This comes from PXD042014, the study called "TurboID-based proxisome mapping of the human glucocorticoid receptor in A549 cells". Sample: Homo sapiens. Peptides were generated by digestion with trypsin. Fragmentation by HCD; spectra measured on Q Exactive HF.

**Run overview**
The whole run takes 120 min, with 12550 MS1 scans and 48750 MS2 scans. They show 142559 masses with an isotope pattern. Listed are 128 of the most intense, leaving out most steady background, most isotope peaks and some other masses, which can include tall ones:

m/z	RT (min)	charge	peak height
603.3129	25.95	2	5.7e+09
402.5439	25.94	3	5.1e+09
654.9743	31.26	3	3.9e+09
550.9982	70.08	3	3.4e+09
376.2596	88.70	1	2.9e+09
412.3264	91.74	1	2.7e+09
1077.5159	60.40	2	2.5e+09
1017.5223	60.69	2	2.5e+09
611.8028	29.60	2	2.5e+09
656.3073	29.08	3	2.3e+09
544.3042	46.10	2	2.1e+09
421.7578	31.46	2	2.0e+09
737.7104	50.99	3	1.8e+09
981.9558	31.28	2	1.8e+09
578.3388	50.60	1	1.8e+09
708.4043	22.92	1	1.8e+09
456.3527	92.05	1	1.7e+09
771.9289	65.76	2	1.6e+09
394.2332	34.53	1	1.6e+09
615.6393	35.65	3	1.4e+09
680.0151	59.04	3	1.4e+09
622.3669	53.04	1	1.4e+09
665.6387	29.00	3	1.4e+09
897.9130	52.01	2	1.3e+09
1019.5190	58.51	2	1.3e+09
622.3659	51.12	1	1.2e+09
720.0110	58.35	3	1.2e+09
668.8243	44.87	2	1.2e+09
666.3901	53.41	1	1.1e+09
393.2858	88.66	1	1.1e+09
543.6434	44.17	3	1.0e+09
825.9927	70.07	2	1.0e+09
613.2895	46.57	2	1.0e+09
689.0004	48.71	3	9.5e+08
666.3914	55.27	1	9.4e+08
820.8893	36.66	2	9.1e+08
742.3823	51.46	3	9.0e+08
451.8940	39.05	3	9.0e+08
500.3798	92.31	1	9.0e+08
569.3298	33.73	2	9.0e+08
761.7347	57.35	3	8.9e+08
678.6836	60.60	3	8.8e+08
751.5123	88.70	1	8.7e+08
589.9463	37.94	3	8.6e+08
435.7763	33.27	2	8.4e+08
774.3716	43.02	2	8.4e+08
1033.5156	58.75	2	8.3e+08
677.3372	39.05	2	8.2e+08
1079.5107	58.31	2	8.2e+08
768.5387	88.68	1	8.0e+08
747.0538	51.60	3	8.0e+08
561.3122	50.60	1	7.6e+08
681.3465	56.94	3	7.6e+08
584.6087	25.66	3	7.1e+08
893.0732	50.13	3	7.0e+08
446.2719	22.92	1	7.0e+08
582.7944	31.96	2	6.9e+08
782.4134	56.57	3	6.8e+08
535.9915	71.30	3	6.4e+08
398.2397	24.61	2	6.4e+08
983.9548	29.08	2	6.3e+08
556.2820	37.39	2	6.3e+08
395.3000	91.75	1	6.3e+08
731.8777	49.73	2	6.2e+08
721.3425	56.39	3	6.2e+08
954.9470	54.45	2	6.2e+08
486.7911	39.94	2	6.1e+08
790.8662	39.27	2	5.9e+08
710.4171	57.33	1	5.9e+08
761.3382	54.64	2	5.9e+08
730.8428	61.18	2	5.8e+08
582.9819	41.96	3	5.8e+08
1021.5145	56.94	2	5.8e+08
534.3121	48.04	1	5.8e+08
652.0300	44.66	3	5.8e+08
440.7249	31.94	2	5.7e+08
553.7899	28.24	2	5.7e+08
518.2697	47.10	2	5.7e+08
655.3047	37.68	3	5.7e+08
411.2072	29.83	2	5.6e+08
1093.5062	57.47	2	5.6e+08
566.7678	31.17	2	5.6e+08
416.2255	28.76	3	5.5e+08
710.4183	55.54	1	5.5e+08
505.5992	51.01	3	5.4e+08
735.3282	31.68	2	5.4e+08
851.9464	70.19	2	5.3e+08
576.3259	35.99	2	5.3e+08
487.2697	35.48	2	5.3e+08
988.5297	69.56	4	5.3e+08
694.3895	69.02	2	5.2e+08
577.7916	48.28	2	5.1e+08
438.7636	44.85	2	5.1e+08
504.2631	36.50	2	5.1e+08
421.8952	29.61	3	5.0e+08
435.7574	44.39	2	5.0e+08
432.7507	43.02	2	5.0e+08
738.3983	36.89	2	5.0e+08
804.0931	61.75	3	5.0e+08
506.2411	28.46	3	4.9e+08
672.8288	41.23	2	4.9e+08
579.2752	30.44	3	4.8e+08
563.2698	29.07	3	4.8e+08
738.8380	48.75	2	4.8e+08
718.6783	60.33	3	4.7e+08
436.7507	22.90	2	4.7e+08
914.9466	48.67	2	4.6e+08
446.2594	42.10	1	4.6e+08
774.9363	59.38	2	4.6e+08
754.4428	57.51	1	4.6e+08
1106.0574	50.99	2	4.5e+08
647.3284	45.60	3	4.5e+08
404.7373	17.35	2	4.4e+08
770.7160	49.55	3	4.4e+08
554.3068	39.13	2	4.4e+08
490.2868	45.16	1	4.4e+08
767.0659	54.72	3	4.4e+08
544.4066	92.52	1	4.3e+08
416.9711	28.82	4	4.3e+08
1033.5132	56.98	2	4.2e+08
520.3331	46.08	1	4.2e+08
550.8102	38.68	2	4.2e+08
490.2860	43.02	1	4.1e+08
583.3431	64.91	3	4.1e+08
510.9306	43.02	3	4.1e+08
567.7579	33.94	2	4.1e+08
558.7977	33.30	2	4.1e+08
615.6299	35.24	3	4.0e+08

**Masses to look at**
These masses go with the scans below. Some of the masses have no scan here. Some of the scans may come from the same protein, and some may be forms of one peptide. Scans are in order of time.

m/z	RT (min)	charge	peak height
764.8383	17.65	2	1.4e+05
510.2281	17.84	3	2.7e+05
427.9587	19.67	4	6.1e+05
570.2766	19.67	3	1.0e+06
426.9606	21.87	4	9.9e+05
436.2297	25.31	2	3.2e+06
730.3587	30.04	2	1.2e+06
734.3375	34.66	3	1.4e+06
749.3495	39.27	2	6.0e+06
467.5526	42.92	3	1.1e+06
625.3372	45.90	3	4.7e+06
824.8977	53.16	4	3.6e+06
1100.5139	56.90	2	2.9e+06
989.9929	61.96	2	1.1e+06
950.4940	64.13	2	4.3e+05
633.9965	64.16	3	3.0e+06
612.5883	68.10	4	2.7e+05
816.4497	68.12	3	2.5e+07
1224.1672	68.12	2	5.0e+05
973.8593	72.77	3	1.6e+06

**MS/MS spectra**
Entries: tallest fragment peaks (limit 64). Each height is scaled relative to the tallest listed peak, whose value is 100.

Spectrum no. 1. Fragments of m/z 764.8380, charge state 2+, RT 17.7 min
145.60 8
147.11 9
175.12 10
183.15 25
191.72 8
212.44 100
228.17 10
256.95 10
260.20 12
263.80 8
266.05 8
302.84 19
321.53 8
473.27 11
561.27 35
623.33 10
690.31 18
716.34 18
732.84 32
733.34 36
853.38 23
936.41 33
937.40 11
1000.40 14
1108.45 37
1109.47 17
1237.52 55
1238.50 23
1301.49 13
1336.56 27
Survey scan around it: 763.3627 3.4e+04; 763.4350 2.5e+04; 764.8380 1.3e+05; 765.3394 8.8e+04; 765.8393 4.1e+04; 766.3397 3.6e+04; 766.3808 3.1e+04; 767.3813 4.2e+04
Proposed peptide: KVEGDM[Oxidation]YESANNR (confident, 99%)
Identified fragments:
  175.12 y1 +R
  561.27 y5
  690.31 y6 +E
  853.38 y7 +Y
  1000.40 y8 +M[Oxidation]
  1301.49 y11 +EGD
  228.17 b2 +KV
  936.41 y8-CH4SO
  1108.45 b10-H2O
  1336.56 b12-H2O
  732.84 prec-CH4SO^2+
  733.34 prec-CH4SO^2+ iso1

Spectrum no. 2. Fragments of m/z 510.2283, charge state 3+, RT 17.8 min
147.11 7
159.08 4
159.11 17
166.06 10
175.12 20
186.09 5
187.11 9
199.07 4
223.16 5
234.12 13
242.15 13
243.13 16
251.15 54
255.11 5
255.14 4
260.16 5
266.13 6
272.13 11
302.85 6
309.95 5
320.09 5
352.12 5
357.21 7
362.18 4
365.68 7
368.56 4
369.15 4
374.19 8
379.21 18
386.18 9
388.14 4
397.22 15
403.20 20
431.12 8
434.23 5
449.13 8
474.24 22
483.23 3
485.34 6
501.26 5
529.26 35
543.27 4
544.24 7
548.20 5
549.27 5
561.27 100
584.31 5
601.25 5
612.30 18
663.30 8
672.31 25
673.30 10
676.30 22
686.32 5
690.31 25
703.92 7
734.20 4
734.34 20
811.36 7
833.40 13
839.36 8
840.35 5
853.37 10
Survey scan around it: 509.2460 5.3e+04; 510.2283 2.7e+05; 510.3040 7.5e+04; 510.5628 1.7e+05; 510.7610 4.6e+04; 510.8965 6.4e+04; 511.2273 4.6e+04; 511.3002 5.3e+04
Same neutral mass as scan 1, in a different charge state and at about the same time. Recurring here: that scan's y1, y5, y6 and y7.
Proposed peptide: KVEGDM[Oxidation]YESANNR (confident, 99%)
Identified fragments:
  175.12 y1 +R
  403.20 y3 +NN
  474.24 y4 +A
  561.27 y5 +S
  690.31 y6 +E
  853.37 y7 +Y
  357.21 b3 +KVE
  529.26 b5 +GD
  676.30 b6 +M[Oxidation]
  839.36 b7 +Y
  272.13 y2-NH3
  386.18 y3-NH3
  543.27 y5-H2O
  544.24 y5-NH3
  672.31 y6-H2O
  612.30 b6-CH4SO
  811.36 a7
  159.08 int(SA)
  186.09 int(AN)
  320.09 int(GDM[Oxidation])
  449.13 int(EGDM[Oxidation])

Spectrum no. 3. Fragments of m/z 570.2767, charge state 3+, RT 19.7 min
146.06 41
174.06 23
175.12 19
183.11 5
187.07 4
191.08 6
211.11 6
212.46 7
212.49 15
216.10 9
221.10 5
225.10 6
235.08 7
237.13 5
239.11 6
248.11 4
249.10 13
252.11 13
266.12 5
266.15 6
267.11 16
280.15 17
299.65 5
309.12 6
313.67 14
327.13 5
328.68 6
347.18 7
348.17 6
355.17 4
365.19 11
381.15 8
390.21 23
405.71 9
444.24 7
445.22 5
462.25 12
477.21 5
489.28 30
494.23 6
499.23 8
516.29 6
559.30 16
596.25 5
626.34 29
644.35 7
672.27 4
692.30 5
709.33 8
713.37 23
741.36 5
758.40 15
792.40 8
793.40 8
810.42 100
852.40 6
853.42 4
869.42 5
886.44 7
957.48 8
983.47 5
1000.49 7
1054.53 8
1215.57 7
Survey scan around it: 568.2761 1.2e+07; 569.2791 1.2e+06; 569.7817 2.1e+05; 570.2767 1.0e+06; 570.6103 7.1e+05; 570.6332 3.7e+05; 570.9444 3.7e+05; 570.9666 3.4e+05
Proposed peptide: INHESQW[Trp->Kynurenin]PSHVSQR (probable, 90%)
Identified fragments:
  175.12 y1 +R
  390.21 y3 +SQ
  489.28 y4 +V
  626.34 y5 +H
  313.67 y5^2+
  713.37 y6 +S
  810.42 y7 +P
  405.71 y7^2+
  1000.49 y8 +W[Trp->Kynurenin]
  741.36 y12^2+
  365.19 b3 +INH
  494.23 b4 +E
  709.33 b6 +SQ
  355.17 b6^2+
  792.40 y7-H2O
  793.40 y7-NH3
  983.47 y8-NH3
  211.11 b2-NH3
  347.18 b3-H2O
  348.17 b3-NH3
  477.21 b4-NH3
  692.30 b6-NH3
  216.10 int(SQ)
  225.10 int(SH)
  237.13 int(HV)
  239.11 int(HE-CO)
  249.10 int(HE-H2O)
  252.11 int(NH)
  267.11 int(HE)
  381.15 int(NHE)

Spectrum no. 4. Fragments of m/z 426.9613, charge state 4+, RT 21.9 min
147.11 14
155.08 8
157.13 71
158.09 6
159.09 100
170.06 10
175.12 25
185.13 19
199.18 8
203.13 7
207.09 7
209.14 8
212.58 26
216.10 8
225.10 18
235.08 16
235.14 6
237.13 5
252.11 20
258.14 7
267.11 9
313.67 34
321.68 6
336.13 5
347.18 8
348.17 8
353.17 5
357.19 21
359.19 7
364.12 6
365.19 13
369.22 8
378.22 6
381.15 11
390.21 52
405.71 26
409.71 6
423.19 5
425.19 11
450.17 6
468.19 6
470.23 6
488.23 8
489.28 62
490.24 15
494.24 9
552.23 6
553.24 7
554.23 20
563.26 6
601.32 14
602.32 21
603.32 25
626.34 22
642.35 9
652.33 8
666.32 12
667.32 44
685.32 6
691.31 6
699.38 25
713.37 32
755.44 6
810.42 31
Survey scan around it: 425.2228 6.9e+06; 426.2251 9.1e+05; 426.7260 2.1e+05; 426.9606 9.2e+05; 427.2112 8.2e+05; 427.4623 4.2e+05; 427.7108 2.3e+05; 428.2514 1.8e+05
Compared with scan 3, the neutral mass is about 3.99 Da lighter. Shared peaks include scan 3's y1, y3, y4, y5, y5^2+, y6, y7 and y7^2+.
Proposed peptide: INHESQWPSHVSQR (confident, 99%)
Identified fragments:
  175.12 y1 +R
  390.21 y3 +SQ
  489.28 y4 +V
  626.34 y5 +H
  313.67 y5^2+
  713.37 y6 +S
  357.19 y6^2+
  810.42 y7 +P
  405.71 y7^2+
  365.19 b3 +INH
  494.24 b4 +E
  158.09 y1-NH3
  490.24 y8-NH3^2+
  347.18 b3-H2O
  563.26 b5-H2O
  691.31 b6-H2O
  207.09 int(SH-H2O)
  209.14 int(HV-CO)
  216.10 int(SQ)
  225.10 int(SH)
  237.13 int(HV)
  252.11 int(NH)
  267.11 int(HE)
  381.15 int(NHE)
  468.19 int(NHES)
  159.09 imm. W

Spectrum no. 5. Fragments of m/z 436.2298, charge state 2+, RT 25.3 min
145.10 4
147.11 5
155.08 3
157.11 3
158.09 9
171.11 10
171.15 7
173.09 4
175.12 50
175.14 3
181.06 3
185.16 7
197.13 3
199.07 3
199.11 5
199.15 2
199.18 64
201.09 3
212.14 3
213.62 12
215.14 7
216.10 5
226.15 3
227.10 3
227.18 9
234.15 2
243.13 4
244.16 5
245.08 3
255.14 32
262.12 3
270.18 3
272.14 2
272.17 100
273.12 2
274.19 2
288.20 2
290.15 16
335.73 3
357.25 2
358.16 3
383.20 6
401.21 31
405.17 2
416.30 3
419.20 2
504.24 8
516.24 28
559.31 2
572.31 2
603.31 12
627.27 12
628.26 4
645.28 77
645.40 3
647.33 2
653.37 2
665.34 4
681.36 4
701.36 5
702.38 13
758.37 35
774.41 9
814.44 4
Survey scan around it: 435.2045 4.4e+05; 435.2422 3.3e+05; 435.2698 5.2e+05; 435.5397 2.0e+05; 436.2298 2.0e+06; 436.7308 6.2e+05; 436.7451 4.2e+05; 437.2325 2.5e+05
Proposed peptide: LLEDEPR (confident, 99%)
Identified fragments:
  175.12 y1 +R
  272.17 y2 +P
  401.21 y3 +E
  516.24 y4 +D
  645.28 y5 +E
  758.37 y6 +L
  227.18 b2 +LL
  157.11 y1-H2O
  158.09 y1-NH3
  255.14 y2-NH3
  383.20 y3-H2O
  627.27 y5-H2O
  628.26 y5-NH3
  199.18 a2
  199.11 int(EP-CO)
  215.14 int(LE-CO)
  227.10 int(EP)
  243.13 int(LE)
  245.08 int(ED)
  358.16 int(LED)

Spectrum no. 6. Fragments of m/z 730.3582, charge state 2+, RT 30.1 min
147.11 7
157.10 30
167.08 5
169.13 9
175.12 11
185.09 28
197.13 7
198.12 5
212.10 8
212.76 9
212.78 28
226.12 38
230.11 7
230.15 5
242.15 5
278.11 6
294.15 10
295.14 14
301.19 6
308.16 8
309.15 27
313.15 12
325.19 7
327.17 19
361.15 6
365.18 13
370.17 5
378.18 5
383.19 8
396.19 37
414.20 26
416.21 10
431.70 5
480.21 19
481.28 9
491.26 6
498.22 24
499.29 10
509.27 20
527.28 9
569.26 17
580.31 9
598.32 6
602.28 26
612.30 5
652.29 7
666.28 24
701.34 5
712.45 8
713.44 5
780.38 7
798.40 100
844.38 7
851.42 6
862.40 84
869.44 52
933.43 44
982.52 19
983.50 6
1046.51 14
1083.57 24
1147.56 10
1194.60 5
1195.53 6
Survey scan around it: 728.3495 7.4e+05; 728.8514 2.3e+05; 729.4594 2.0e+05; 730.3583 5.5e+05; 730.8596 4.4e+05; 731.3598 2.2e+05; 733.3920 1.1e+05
Proposed peptide: SPQTLAPVGEDAM[Oxidation]K (confident, 99%)
Identified fragments:
  147.11 y1 +K
  294.15 y2 +M[Oxidation]
  365.18 y3 +A
  480.21 y4 +D
  666.28 y6 +GE
  862.40 y8 +PV
  431.70 y8^2+
  933.43 y9 +A
  1046.51 y10 +L
  1147.56 y11 +T
  185.09 b2 +SP
  313.15 b3 +Q
  414.20 b4 +T
  527.28 b5 +L
  598.32 b6 +A
  230.15 y2-CH4SO
  301.19 y3-CH4SO
  416.21 y4-CH4SO
  602.28 y6-CH4SO
  701.34 y7-CH4SO
  798.40 y8-CH4SO
  844.38 y8-H2O
  869.44 y9-CH4SO
  982.52 y10-CH4SO
  1083.57 y11-CH4SO
  167.08 b2-H2O
  295.14 b3-H2O
  396.19 b4-H2O
  509.27 b5-H2O
  580.31 b6-H2O
  157.10 a2
  499.29 a5
  169.13 int(PV-CO)
  197.13 int(PV)
  198.12 int(PQ-CO)
  212.10 int(QT-H2O)
  226.12 int(PQ)
  230.11 int(QT)
  309.15 int(PQT-H2O)
  325.19 int(APVG)
  327.17 int(PQT)
  383.19 int(PVGE)
  498.22 int(PVGED)
  569.26 int(PVGEDA)

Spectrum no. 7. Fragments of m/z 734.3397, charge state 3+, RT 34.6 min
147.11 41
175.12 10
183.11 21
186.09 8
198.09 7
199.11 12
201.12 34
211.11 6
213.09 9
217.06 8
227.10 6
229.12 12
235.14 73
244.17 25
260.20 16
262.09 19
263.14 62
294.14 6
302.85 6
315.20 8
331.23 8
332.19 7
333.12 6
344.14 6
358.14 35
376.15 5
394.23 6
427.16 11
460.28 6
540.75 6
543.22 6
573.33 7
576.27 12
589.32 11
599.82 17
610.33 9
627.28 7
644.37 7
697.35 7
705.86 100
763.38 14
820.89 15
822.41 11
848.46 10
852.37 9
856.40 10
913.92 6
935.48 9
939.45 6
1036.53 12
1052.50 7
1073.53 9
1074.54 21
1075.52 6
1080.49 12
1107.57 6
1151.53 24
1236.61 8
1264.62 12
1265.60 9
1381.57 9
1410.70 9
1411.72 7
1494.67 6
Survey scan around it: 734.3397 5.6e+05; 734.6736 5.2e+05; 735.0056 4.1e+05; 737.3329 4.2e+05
Proposed peptide: EVM[Oxidation]NADDPDLQRPDEEAIK (confident, 99%)
Identified fragments:
  147.11 y1 +K
  260.20 y2 +I
  331.23 y3 +A
  460.28 y4 +E
  589.32 y5 +E
  599.82 y10^2+
  705.86 y12^2+ +PD
  763.38 y13^2+ +D
  820.89 y14^2+ +D
  856.40 y15^2+ +A
  229.12 b2 +EV
  376.15 b3 +M[Oxidation]
  697.35 y12-NH3^2+
  211.11 b2-H2O
  358.14 b3-H2O
  543.22 b5-H2O
  201.12 a2
  333.12 int(M[Oxidation]NA)
  610.33 int(PDLQR)
Another precursor seems to contribute: ATSTATSGFAGAIGQK, charge 2, m/z 734.38; its peaks: y3 332.19, y6 573.33, y7 644.37, y9 848.46, y12 1107.57

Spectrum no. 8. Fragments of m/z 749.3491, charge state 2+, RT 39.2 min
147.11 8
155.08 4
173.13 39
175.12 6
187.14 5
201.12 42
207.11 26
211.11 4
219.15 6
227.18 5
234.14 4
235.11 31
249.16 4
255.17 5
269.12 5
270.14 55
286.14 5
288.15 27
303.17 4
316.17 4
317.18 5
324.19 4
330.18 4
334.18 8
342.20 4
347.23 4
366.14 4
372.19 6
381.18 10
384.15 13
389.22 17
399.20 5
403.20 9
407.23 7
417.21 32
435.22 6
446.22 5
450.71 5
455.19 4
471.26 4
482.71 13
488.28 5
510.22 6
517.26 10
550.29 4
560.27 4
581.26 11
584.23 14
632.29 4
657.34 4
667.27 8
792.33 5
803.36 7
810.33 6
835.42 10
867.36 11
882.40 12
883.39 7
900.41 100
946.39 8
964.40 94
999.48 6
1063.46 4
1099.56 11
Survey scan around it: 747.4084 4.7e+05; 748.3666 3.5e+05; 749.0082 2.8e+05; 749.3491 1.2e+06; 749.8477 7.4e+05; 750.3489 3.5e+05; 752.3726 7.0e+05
Proposed peptide: SLSFVPGNDAEM[Oxidation]SK (confident, 99%)
Identified fragments:
  147.11 y1 +K
  234.14 y2 +S
  381.18 y3 +M[Oxidation]
  510.22 y4 +E
  581.26 y5 +A
  810.33 y7 +ND
  867.36 y8 +G
  964.40 y9 +P
  482.71 y9^2+
  1063.46 y10 +V
  201.12 b2 +SL
  288.15 b3 +S
  435.22 b4 +F
  317.18 y3-CH4SO
  446.22 y4-CH4SO
  517.26 y5-CH4SO
  632.29 y6-CH4SO
  803.36 y8-CH4SO
  946.39 y9-H2O
  450.71 y9-CH4SO^2+
  999.48 y10-CH4SO
  270.14 b3-H2O
  417.21 b4-H2O
  900.41 b9-NH3
  173.13 a2
  407.23 a4
  155.08 int(PG)
  207.11 int(SF-CO)
  235.11 int(SF)
  269.12 int(PGN)
  316.17 int(SFV-H2O)
  334.18 int(SFV)
  384.15 int(PGND)
  455.19 int(PGNDA)
  584.23 int(PGNDAE)

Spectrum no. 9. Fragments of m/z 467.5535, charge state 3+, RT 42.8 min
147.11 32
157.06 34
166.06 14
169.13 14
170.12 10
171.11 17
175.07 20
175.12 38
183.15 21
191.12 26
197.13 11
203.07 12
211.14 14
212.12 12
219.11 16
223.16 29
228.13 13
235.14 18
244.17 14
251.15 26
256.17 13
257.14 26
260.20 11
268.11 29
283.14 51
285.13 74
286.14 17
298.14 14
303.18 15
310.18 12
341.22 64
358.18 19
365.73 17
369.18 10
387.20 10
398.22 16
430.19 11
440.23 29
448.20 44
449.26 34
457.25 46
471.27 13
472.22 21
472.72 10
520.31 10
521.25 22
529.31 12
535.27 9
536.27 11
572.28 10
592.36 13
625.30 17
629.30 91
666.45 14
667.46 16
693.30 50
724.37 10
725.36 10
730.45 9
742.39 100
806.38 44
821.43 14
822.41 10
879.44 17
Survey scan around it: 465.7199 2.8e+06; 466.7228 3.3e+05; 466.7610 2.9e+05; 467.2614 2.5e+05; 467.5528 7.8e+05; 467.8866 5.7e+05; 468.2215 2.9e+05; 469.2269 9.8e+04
Proposed peptide: FYFHLGDAM[Oxidation]QR (confident, 99%)
Identified fragments:
  175.12 y1 +R
  303.18 y2 +Q
  521.25 y4 +AM[Oxidation]
  693.30 y6 +GD
  806.38 y7 +L
  298.14 b4^2+
  457.25 y4-CH4SO
  572.28 y5-CH4SO
  629.30 y6-CH4SO
  742.39 y7-CH4SO
  283.14 a2

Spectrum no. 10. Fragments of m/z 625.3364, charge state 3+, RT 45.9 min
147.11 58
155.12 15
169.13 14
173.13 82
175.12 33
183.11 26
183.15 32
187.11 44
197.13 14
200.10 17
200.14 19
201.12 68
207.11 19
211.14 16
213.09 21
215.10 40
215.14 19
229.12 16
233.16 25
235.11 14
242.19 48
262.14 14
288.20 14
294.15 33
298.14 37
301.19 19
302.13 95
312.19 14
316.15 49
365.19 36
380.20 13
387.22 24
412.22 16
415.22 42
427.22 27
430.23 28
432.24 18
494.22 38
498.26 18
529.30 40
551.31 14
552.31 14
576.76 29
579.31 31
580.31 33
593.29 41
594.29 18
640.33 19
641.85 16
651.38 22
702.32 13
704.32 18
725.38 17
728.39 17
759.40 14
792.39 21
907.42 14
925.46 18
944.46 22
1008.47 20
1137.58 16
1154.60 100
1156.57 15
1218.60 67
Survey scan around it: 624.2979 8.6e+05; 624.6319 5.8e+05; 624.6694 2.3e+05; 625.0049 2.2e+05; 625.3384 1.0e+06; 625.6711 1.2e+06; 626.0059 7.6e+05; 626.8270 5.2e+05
Proposed peptide: LSDVLKPLTDAQVEAM[Oxidation]K (confident, 99%)
Identified fragments:
  147.11 y1 +K
  294.15 y2 +M[Oxidation]
  365.19 y3 +A
  494.22 y4 +E
  593.29 y5 +V
  792.39 y7 +AQ
  907.42 y8 +D
  1008.47 y9 +T
  1218.60 y11 +PL
  201.12 b2 +LS
  316.15 b3 +D
  415.22 b4 +V
  301.19 y3-CH4SO
  430.23 y4-CH4SO
  529.30 y5-CH4SO
  704.32 y6-NH3
  944.46 y9-CH4SO
  1154.60 y11-CH4SO
  183.11 b2-H2O
  298.14 b3-H2O
  173.13 a2
  387.22 a4
  302.13 int(SDV)
  312.19 int(PLT)
  427.22 int(PLTD)
  498.26 int(PLTDA)

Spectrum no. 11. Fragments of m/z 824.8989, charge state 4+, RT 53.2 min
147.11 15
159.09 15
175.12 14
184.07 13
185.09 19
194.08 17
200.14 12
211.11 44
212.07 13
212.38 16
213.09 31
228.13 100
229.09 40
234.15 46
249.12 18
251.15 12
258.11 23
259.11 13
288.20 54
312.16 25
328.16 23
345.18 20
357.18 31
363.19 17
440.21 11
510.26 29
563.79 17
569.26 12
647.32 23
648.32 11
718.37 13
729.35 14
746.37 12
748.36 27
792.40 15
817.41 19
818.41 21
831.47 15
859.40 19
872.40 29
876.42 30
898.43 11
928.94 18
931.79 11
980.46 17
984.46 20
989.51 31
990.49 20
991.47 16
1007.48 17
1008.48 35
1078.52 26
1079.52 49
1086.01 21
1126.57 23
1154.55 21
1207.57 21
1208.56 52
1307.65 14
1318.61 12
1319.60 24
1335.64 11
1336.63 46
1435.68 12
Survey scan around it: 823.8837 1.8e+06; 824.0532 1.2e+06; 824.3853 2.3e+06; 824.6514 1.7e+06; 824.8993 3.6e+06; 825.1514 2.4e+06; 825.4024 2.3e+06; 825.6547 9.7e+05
Proposed peptide: VQEFNSGLLHWQLGGGDTTEHIQTHFESK isolated at M+1 (likely, 70%); VQEFN[Deamidated]SGLLHWQLGGGDTTEHIQTHFESK (unlikely, 15%)
The 1 Da shift has two readings: isotope or deamidation.
Identified fragments, taking the likeliest candidate:
  147.11 y1 +K
  234.15 y2 +S
  363.19 y3 +E
  510.26 y4 +F
  647.32 y5 +H
  748.36 y6 +T
  876.42 y7 +Q
  989.51 y8 +I
  1126.57 y9 +H
  563.79 y9^2+
  729.35 y12^2+ +TTE
  872.40 y16^2+
  928.94 y17^2+ +L
  1086.01 y19^2+ +WQ
  1154.55 y20^2+ +H
  228.13 b2 +VQ
  357.18 b3 +E
  345.18 y3-H2O
  859.40 y7-NH3
  984.46 y18-NH3^2+
  211.11 b2-NH3
  200.14 a2
  251.15 int(LH)
  258.11 int(QE)
  159.09 imm. W

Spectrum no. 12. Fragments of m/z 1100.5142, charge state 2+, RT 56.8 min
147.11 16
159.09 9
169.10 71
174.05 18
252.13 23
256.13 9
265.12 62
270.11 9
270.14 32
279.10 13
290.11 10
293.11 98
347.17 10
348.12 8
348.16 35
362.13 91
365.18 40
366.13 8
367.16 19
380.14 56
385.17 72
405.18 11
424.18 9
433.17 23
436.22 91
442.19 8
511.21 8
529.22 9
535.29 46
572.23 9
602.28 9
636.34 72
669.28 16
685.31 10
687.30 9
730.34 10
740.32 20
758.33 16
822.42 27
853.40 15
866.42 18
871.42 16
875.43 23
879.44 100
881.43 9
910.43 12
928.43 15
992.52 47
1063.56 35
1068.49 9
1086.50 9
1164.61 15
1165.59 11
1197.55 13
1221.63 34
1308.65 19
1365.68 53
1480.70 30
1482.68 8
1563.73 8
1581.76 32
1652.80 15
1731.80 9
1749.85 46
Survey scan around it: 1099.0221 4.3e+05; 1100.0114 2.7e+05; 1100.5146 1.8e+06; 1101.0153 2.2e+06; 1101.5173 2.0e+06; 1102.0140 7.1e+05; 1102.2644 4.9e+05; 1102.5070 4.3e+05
Proposed peptide: RSSSAEESGQDVLENTFSQK isolated at M+1 (possible, 55%)
Identified fragments:
  147.11 y1 +K
  853.40 y7
  1308.65 y11
  1365.68 y12 +G
  1581.76 y14 +ES
  1563.73 y14-H2O
  910.43 b17-H2O^2+

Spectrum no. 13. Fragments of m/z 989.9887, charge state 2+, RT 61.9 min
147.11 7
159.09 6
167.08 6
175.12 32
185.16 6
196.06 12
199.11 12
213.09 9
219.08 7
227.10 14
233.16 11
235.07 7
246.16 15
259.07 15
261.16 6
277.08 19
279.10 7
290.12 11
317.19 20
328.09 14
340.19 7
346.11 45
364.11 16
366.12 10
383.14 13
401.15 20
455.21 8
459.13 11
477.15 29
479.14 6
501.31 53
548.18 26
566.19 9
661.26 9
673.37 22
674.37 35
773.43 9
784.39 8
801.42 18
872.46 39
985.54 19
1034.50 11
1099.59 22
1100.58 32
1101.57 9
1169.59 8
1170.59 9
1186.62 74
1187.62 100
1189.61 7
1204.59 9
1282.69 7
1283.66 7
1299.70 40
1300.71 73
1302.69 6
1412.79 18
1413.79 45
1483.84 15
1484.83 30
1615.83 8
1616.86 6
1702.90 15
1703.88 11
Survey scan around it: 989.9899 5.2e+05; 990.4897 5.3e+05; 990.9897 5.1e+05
Proposed peptide: EM[Oxidation]SMALLSNLAQGDALAAR isolated at M+1 (probable, 85%)
Identified fragments:
  175.12 y1 +R
  246.16 y2 +A
  317.19 y3 +A
  501.31 y5 +AL
  673.37 y7 +GD
  801.42 y8 +Q
  872.46 y9 +A
  985.54 y10 +L
  1099.59 y11 +N
  1186.62 y12 +S
  1299.70 y13 +L
  1412.79 y14 +L
  1483.84 y15 +A
  277.08 b2 +EM[Oxidation]
  364.11 b3 +S
  566.19 b5 +MA
  784.39 y8-NH3
  1169.59 y12-NH3
  1282.69 y13-NH3
  213.09 b2-CH4SO
  259.07 b2-H2O
  346.11 b3-H2O
  477.15 b4-H2O
  548.18 b5-H2O
  661.26 b6-H2O
  219.08 int(SM)
  235.07 int(M[Oxidation]S)
  290.12 int(SMA)
  674.37 y7 iso1
  1100.58 y11 iso1
  1170.59 y12-NH3 iso1
  1187.62 y12 iso1
  1300.71 y13 iso1
  1413.79 y14 iso1
  1484.83 y15 iso1

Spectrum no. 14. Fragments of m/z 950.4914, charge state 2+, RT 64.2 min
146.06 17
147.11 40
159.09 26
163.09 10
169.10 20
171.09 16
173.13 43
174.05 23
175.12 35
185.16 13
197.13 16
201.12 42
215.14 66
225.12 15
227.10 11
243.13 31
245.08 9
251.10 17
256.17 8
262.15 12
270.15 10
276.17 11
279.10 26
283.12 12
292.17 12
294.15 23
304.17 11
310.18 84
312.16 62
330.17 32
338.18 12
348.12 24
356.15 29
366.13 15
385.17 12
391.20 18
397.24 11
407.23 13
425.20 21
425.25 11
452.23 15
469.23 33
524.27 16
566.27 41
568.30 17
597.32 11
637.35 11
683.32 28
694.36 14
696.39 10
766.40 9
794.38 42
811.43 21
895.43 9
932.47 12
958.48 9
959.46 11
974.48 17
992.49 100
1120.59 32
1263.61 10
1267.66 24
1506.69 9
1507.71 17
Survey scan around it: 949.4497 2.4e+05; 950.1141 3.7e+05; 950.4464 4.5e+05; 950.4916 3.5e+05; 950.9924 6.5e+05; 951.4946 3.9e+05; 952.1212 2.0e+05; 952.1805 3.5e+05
Proposed peptide: EISLW[Trp->Kynurenin]FKPEELVDYK (probable, 90%)
Identified fragments:
  147.11 y1 +K
  310.18 y2 +Y
  425.20 y3 +D
  524.27 y4 +V
  637.35 y5 +L
  766.40 y6 +E
  895.43 y7 +E
  992.49 y8 +P
  1120.59 y9 +K
  1267.66 y10 +F
  243.13 b2 +EI
  330.17 b3 +S
  1263.61 b10
  292.17 y2-H2O
  974.48 y8-H2O
  225.12 b2-H2O
  312.16 b3-H2O
  425.25 b4-H2O
  215.14 a2
  173.13 int(IS-CO)
  201.12 int(IS)
  227.10 int(PE)
  251.10 int(DY-CO)
  276.17 int(FK)
  279.10 int(DY)
  304.17 int(LW[Trp->Kynurenin])
  356.15 int(PEE)
  469.23 int(PEEL)
  683.32 int(PEELVD)
  159.09 imm. W

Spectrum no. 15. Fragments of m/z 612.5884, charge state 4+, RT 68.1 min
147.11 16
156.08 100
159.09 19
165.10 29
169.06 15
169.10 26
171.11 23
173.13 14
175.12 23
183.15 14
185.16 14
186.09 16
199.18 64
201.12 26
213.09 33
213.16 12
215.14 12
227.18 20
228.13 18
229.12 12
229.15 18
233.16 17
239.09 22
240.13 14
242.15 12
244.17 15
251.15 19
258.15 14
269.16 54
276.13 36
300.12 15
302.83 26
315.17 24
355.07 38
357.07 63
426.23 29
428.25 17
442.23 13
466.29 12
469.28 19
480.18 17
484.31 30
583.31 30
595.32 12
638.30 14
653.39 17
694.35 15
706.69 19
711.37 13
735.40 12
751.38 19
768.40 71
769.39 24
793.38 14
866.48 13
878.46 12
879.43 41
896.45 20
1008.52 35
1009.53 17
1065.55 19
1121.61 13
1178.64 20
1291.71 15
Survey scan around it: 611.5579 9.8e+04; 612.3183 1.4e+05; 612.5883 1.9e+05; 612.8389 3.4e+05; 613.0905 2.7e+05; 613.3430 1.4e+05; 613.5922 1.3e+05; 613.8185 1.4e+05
Proposed peptide: LIKEPAPDSGLLGLFQGQNSLLH (confident, 99%)
Identified fragments:
  156.08 y1 +H
  269.16 y2 +L
  469.28 y4 +SL
  583.31 y5 +N
  711.37 y6 +Q
  768.40 y7 +G
  896.45 y8 +Q
  227.18 b2 +LI
  484.31 b4 +KE
  1008.52 b10
  1121.61 b11 +L
  1291.71 b13 +LG
  251.15 y2-H2O
  694.35 y6-NH3
  751.38 y7-NH3
  878.46 y8-H2O
  879.43 y8-NH3
  466.29 b4-H2O
  199.18 a2
  240.13 int(SGL-H2O)
  258.15 int(SGL)
  300.12 int(PDS)
  315.17 int(NSL)
  426.23 int(KEPA)
  428.25 int(NSLL)

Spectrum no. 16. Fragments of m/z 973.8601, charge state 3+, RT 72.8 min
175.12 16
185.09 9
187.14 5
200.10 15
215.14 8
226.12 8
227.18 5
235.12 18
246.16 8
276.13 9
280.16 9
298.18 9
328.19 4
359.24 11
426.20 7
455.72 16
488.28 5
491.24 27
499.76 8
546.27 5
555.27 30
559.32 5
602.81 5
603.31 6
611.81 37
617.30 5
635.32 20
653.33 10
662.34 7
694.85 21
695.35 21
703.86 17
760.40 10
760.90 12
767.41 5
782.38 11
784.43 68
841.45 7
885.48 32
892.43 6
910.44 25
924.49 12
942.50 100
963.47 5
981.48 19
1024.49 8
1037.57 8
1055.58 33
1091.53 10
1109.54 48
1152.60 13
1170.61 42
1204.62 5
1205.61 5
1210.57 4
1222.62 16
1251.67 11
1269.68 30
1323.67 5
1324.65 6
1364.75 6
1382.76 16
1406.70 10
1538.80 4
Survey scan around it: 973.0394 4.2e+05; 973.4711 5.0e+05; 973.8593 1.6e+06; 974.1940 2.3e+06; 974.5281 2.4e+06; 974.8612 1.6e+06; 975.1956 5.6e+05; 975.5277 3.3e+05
Proposed peptide: HPASLEFQAQITTLLVDLGTPQAEIAR (confident, 99%)
Identified fragments:
  175.12 y1 +R
  246.16 y2 +A
  359.24 y3 +I
  488.28 y4 +E
  559.32 y5 +A
  280.16 y5^2+
  784.43 y7 +PQ
  885.48 y8 +T
  942.50 y9 +G
  1055.58 y10 +L
  1170.61 y11 +D
  1269.68 y12 +V
  1382.76 y13 +L
  235.12 b2 +HP
  635.32 b6
  782.38 b7 +F
  910.44 b8 +Q
  455.72 b8^2+
  981.48 b9 +A
  491.24 b9^2+
  1109.54 b10 +Q
  555.27 b10^2+
  1222.62 b11 +I
  611.81 b11^2+
  1323.67 b12 +T
  662.34 b12^2+
  767.41 y7-NH3
  924.49 y9-H2O
  1037.57 y10-H2O
  1152.60 y11-H2O
  1251.67 y12-H2O
  1364.75 y13-H2O
  617.30 b6-H2O
  892.43 b8-H2O
  963.47 b9-H2O
  1091.53 b10-H2O
  546.27 b10-H2O^2+
  1204.62 b11-H2O
  602.81 b11-H2O^2+
  653.33 b12-H2O^2+
  1406.70 b13-H2O
  703.86 b13-H2O^2+
  760.40 b14-H2O^2+
  187.14 int(IT-CO)
  200.10 int(QA)
  215.14 int(IT)
  226.12 int(PQ)
  227.18 int(LL)
  276.13 int(FQ)
  328.19 int(LVD)
  426.20 int(PQAE)
  603.31 b11-H2O^2+ iso1
  760.90 b14-H2O^2+ iso1
  1205.61 b11-H2O iso1

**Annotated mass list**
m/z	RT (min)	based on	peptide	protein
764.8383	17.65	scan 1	KVEGDM[Oxidation]YESANNR	EP300
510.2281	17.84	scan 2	KVEGDM[Oxidation]YESANNR	EP300
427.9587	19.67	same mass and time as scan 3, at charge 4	INHESQW[Trp->Kynurenin]PSHVSQR	ARID1B
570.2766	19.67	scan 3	INHESQW[Trp->Kynurenin]PSHVSQR	ARID1B
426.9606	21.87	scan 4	INHESQWPSHVSQR	ARID1B
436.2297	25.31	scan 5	LLEDEPR	ARID1B (or a close relative)
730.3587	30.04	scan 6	SPQTLAPVGEDAM[Oxidation]K	SYMPK
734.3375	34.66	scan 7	EVM[Oxidation]NADDPDLQRPDEEAIK	SNW1
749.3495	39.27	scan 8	SLSFVPGNDAEM[Oxidation]SK	ARID1B
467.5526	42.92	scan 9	FYFHLGDAM[Oxidation]QR	ASPH
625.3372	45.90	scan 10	LSDVLKPLTDAQVEAM[Oxidation]K	SYMPK
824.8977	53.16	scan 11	VQEFNSGLLHWQLGGGDTTEHIQTHFESK isolated at M+1 (uncertain)	ARID1B
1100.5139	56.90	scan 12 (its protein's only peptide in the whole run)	RSSSAEESGQDVLENTFSQK isolated at M+1 (uncertain)	GOLGB1, if the peptide is right (rests on one peptide)
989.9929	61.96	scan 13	EM[Oxidation]SMALLSNLAQGDALAAR isolated at M+1	ARID1B
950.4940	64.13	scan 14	EISLW[Trp->Kynurenin]FKPEELVDYK	NME2 (or a close relative)
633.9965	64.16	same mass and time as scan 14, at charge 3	EISLW[Trp->Kynurenin]FKPEELVDYK	NME2 (or a close relative)
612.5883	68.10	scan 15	LIKEPAPDSGLLGLFQGQNSLLH	ISOC2
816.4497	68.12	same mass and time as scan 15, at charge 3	LIKEPAPDSGLLGLFQGQNSLLH	ISOC2
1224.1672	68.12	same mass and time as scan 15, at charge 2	LIKEPAPDSGLLGLFQGQNSLLH	ISOC2
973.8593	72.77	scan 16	HPASLEFQAQITTLLVDLGTPQAEIAR	SYMPK

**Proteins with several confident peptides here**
- Scans 3, 4, 5, 8, 11 and 13: 5 peptides of AT-rich interactive domain-containing protein 1B (ARID1B, Q8NFD5). These scans cover residues 1576-1589, 1879-1907, 1988-1994, 2024-2037 and 2199-2217 of its 2319 residues. 1 of the peptides could also come from a close relative.
- Scans 6, 10 and 16: 3 peptides of Symplekin (SYMPK, Q92797). These scans cover residues 311-337, 546-562 and 1243-1256 of its 1274 residues.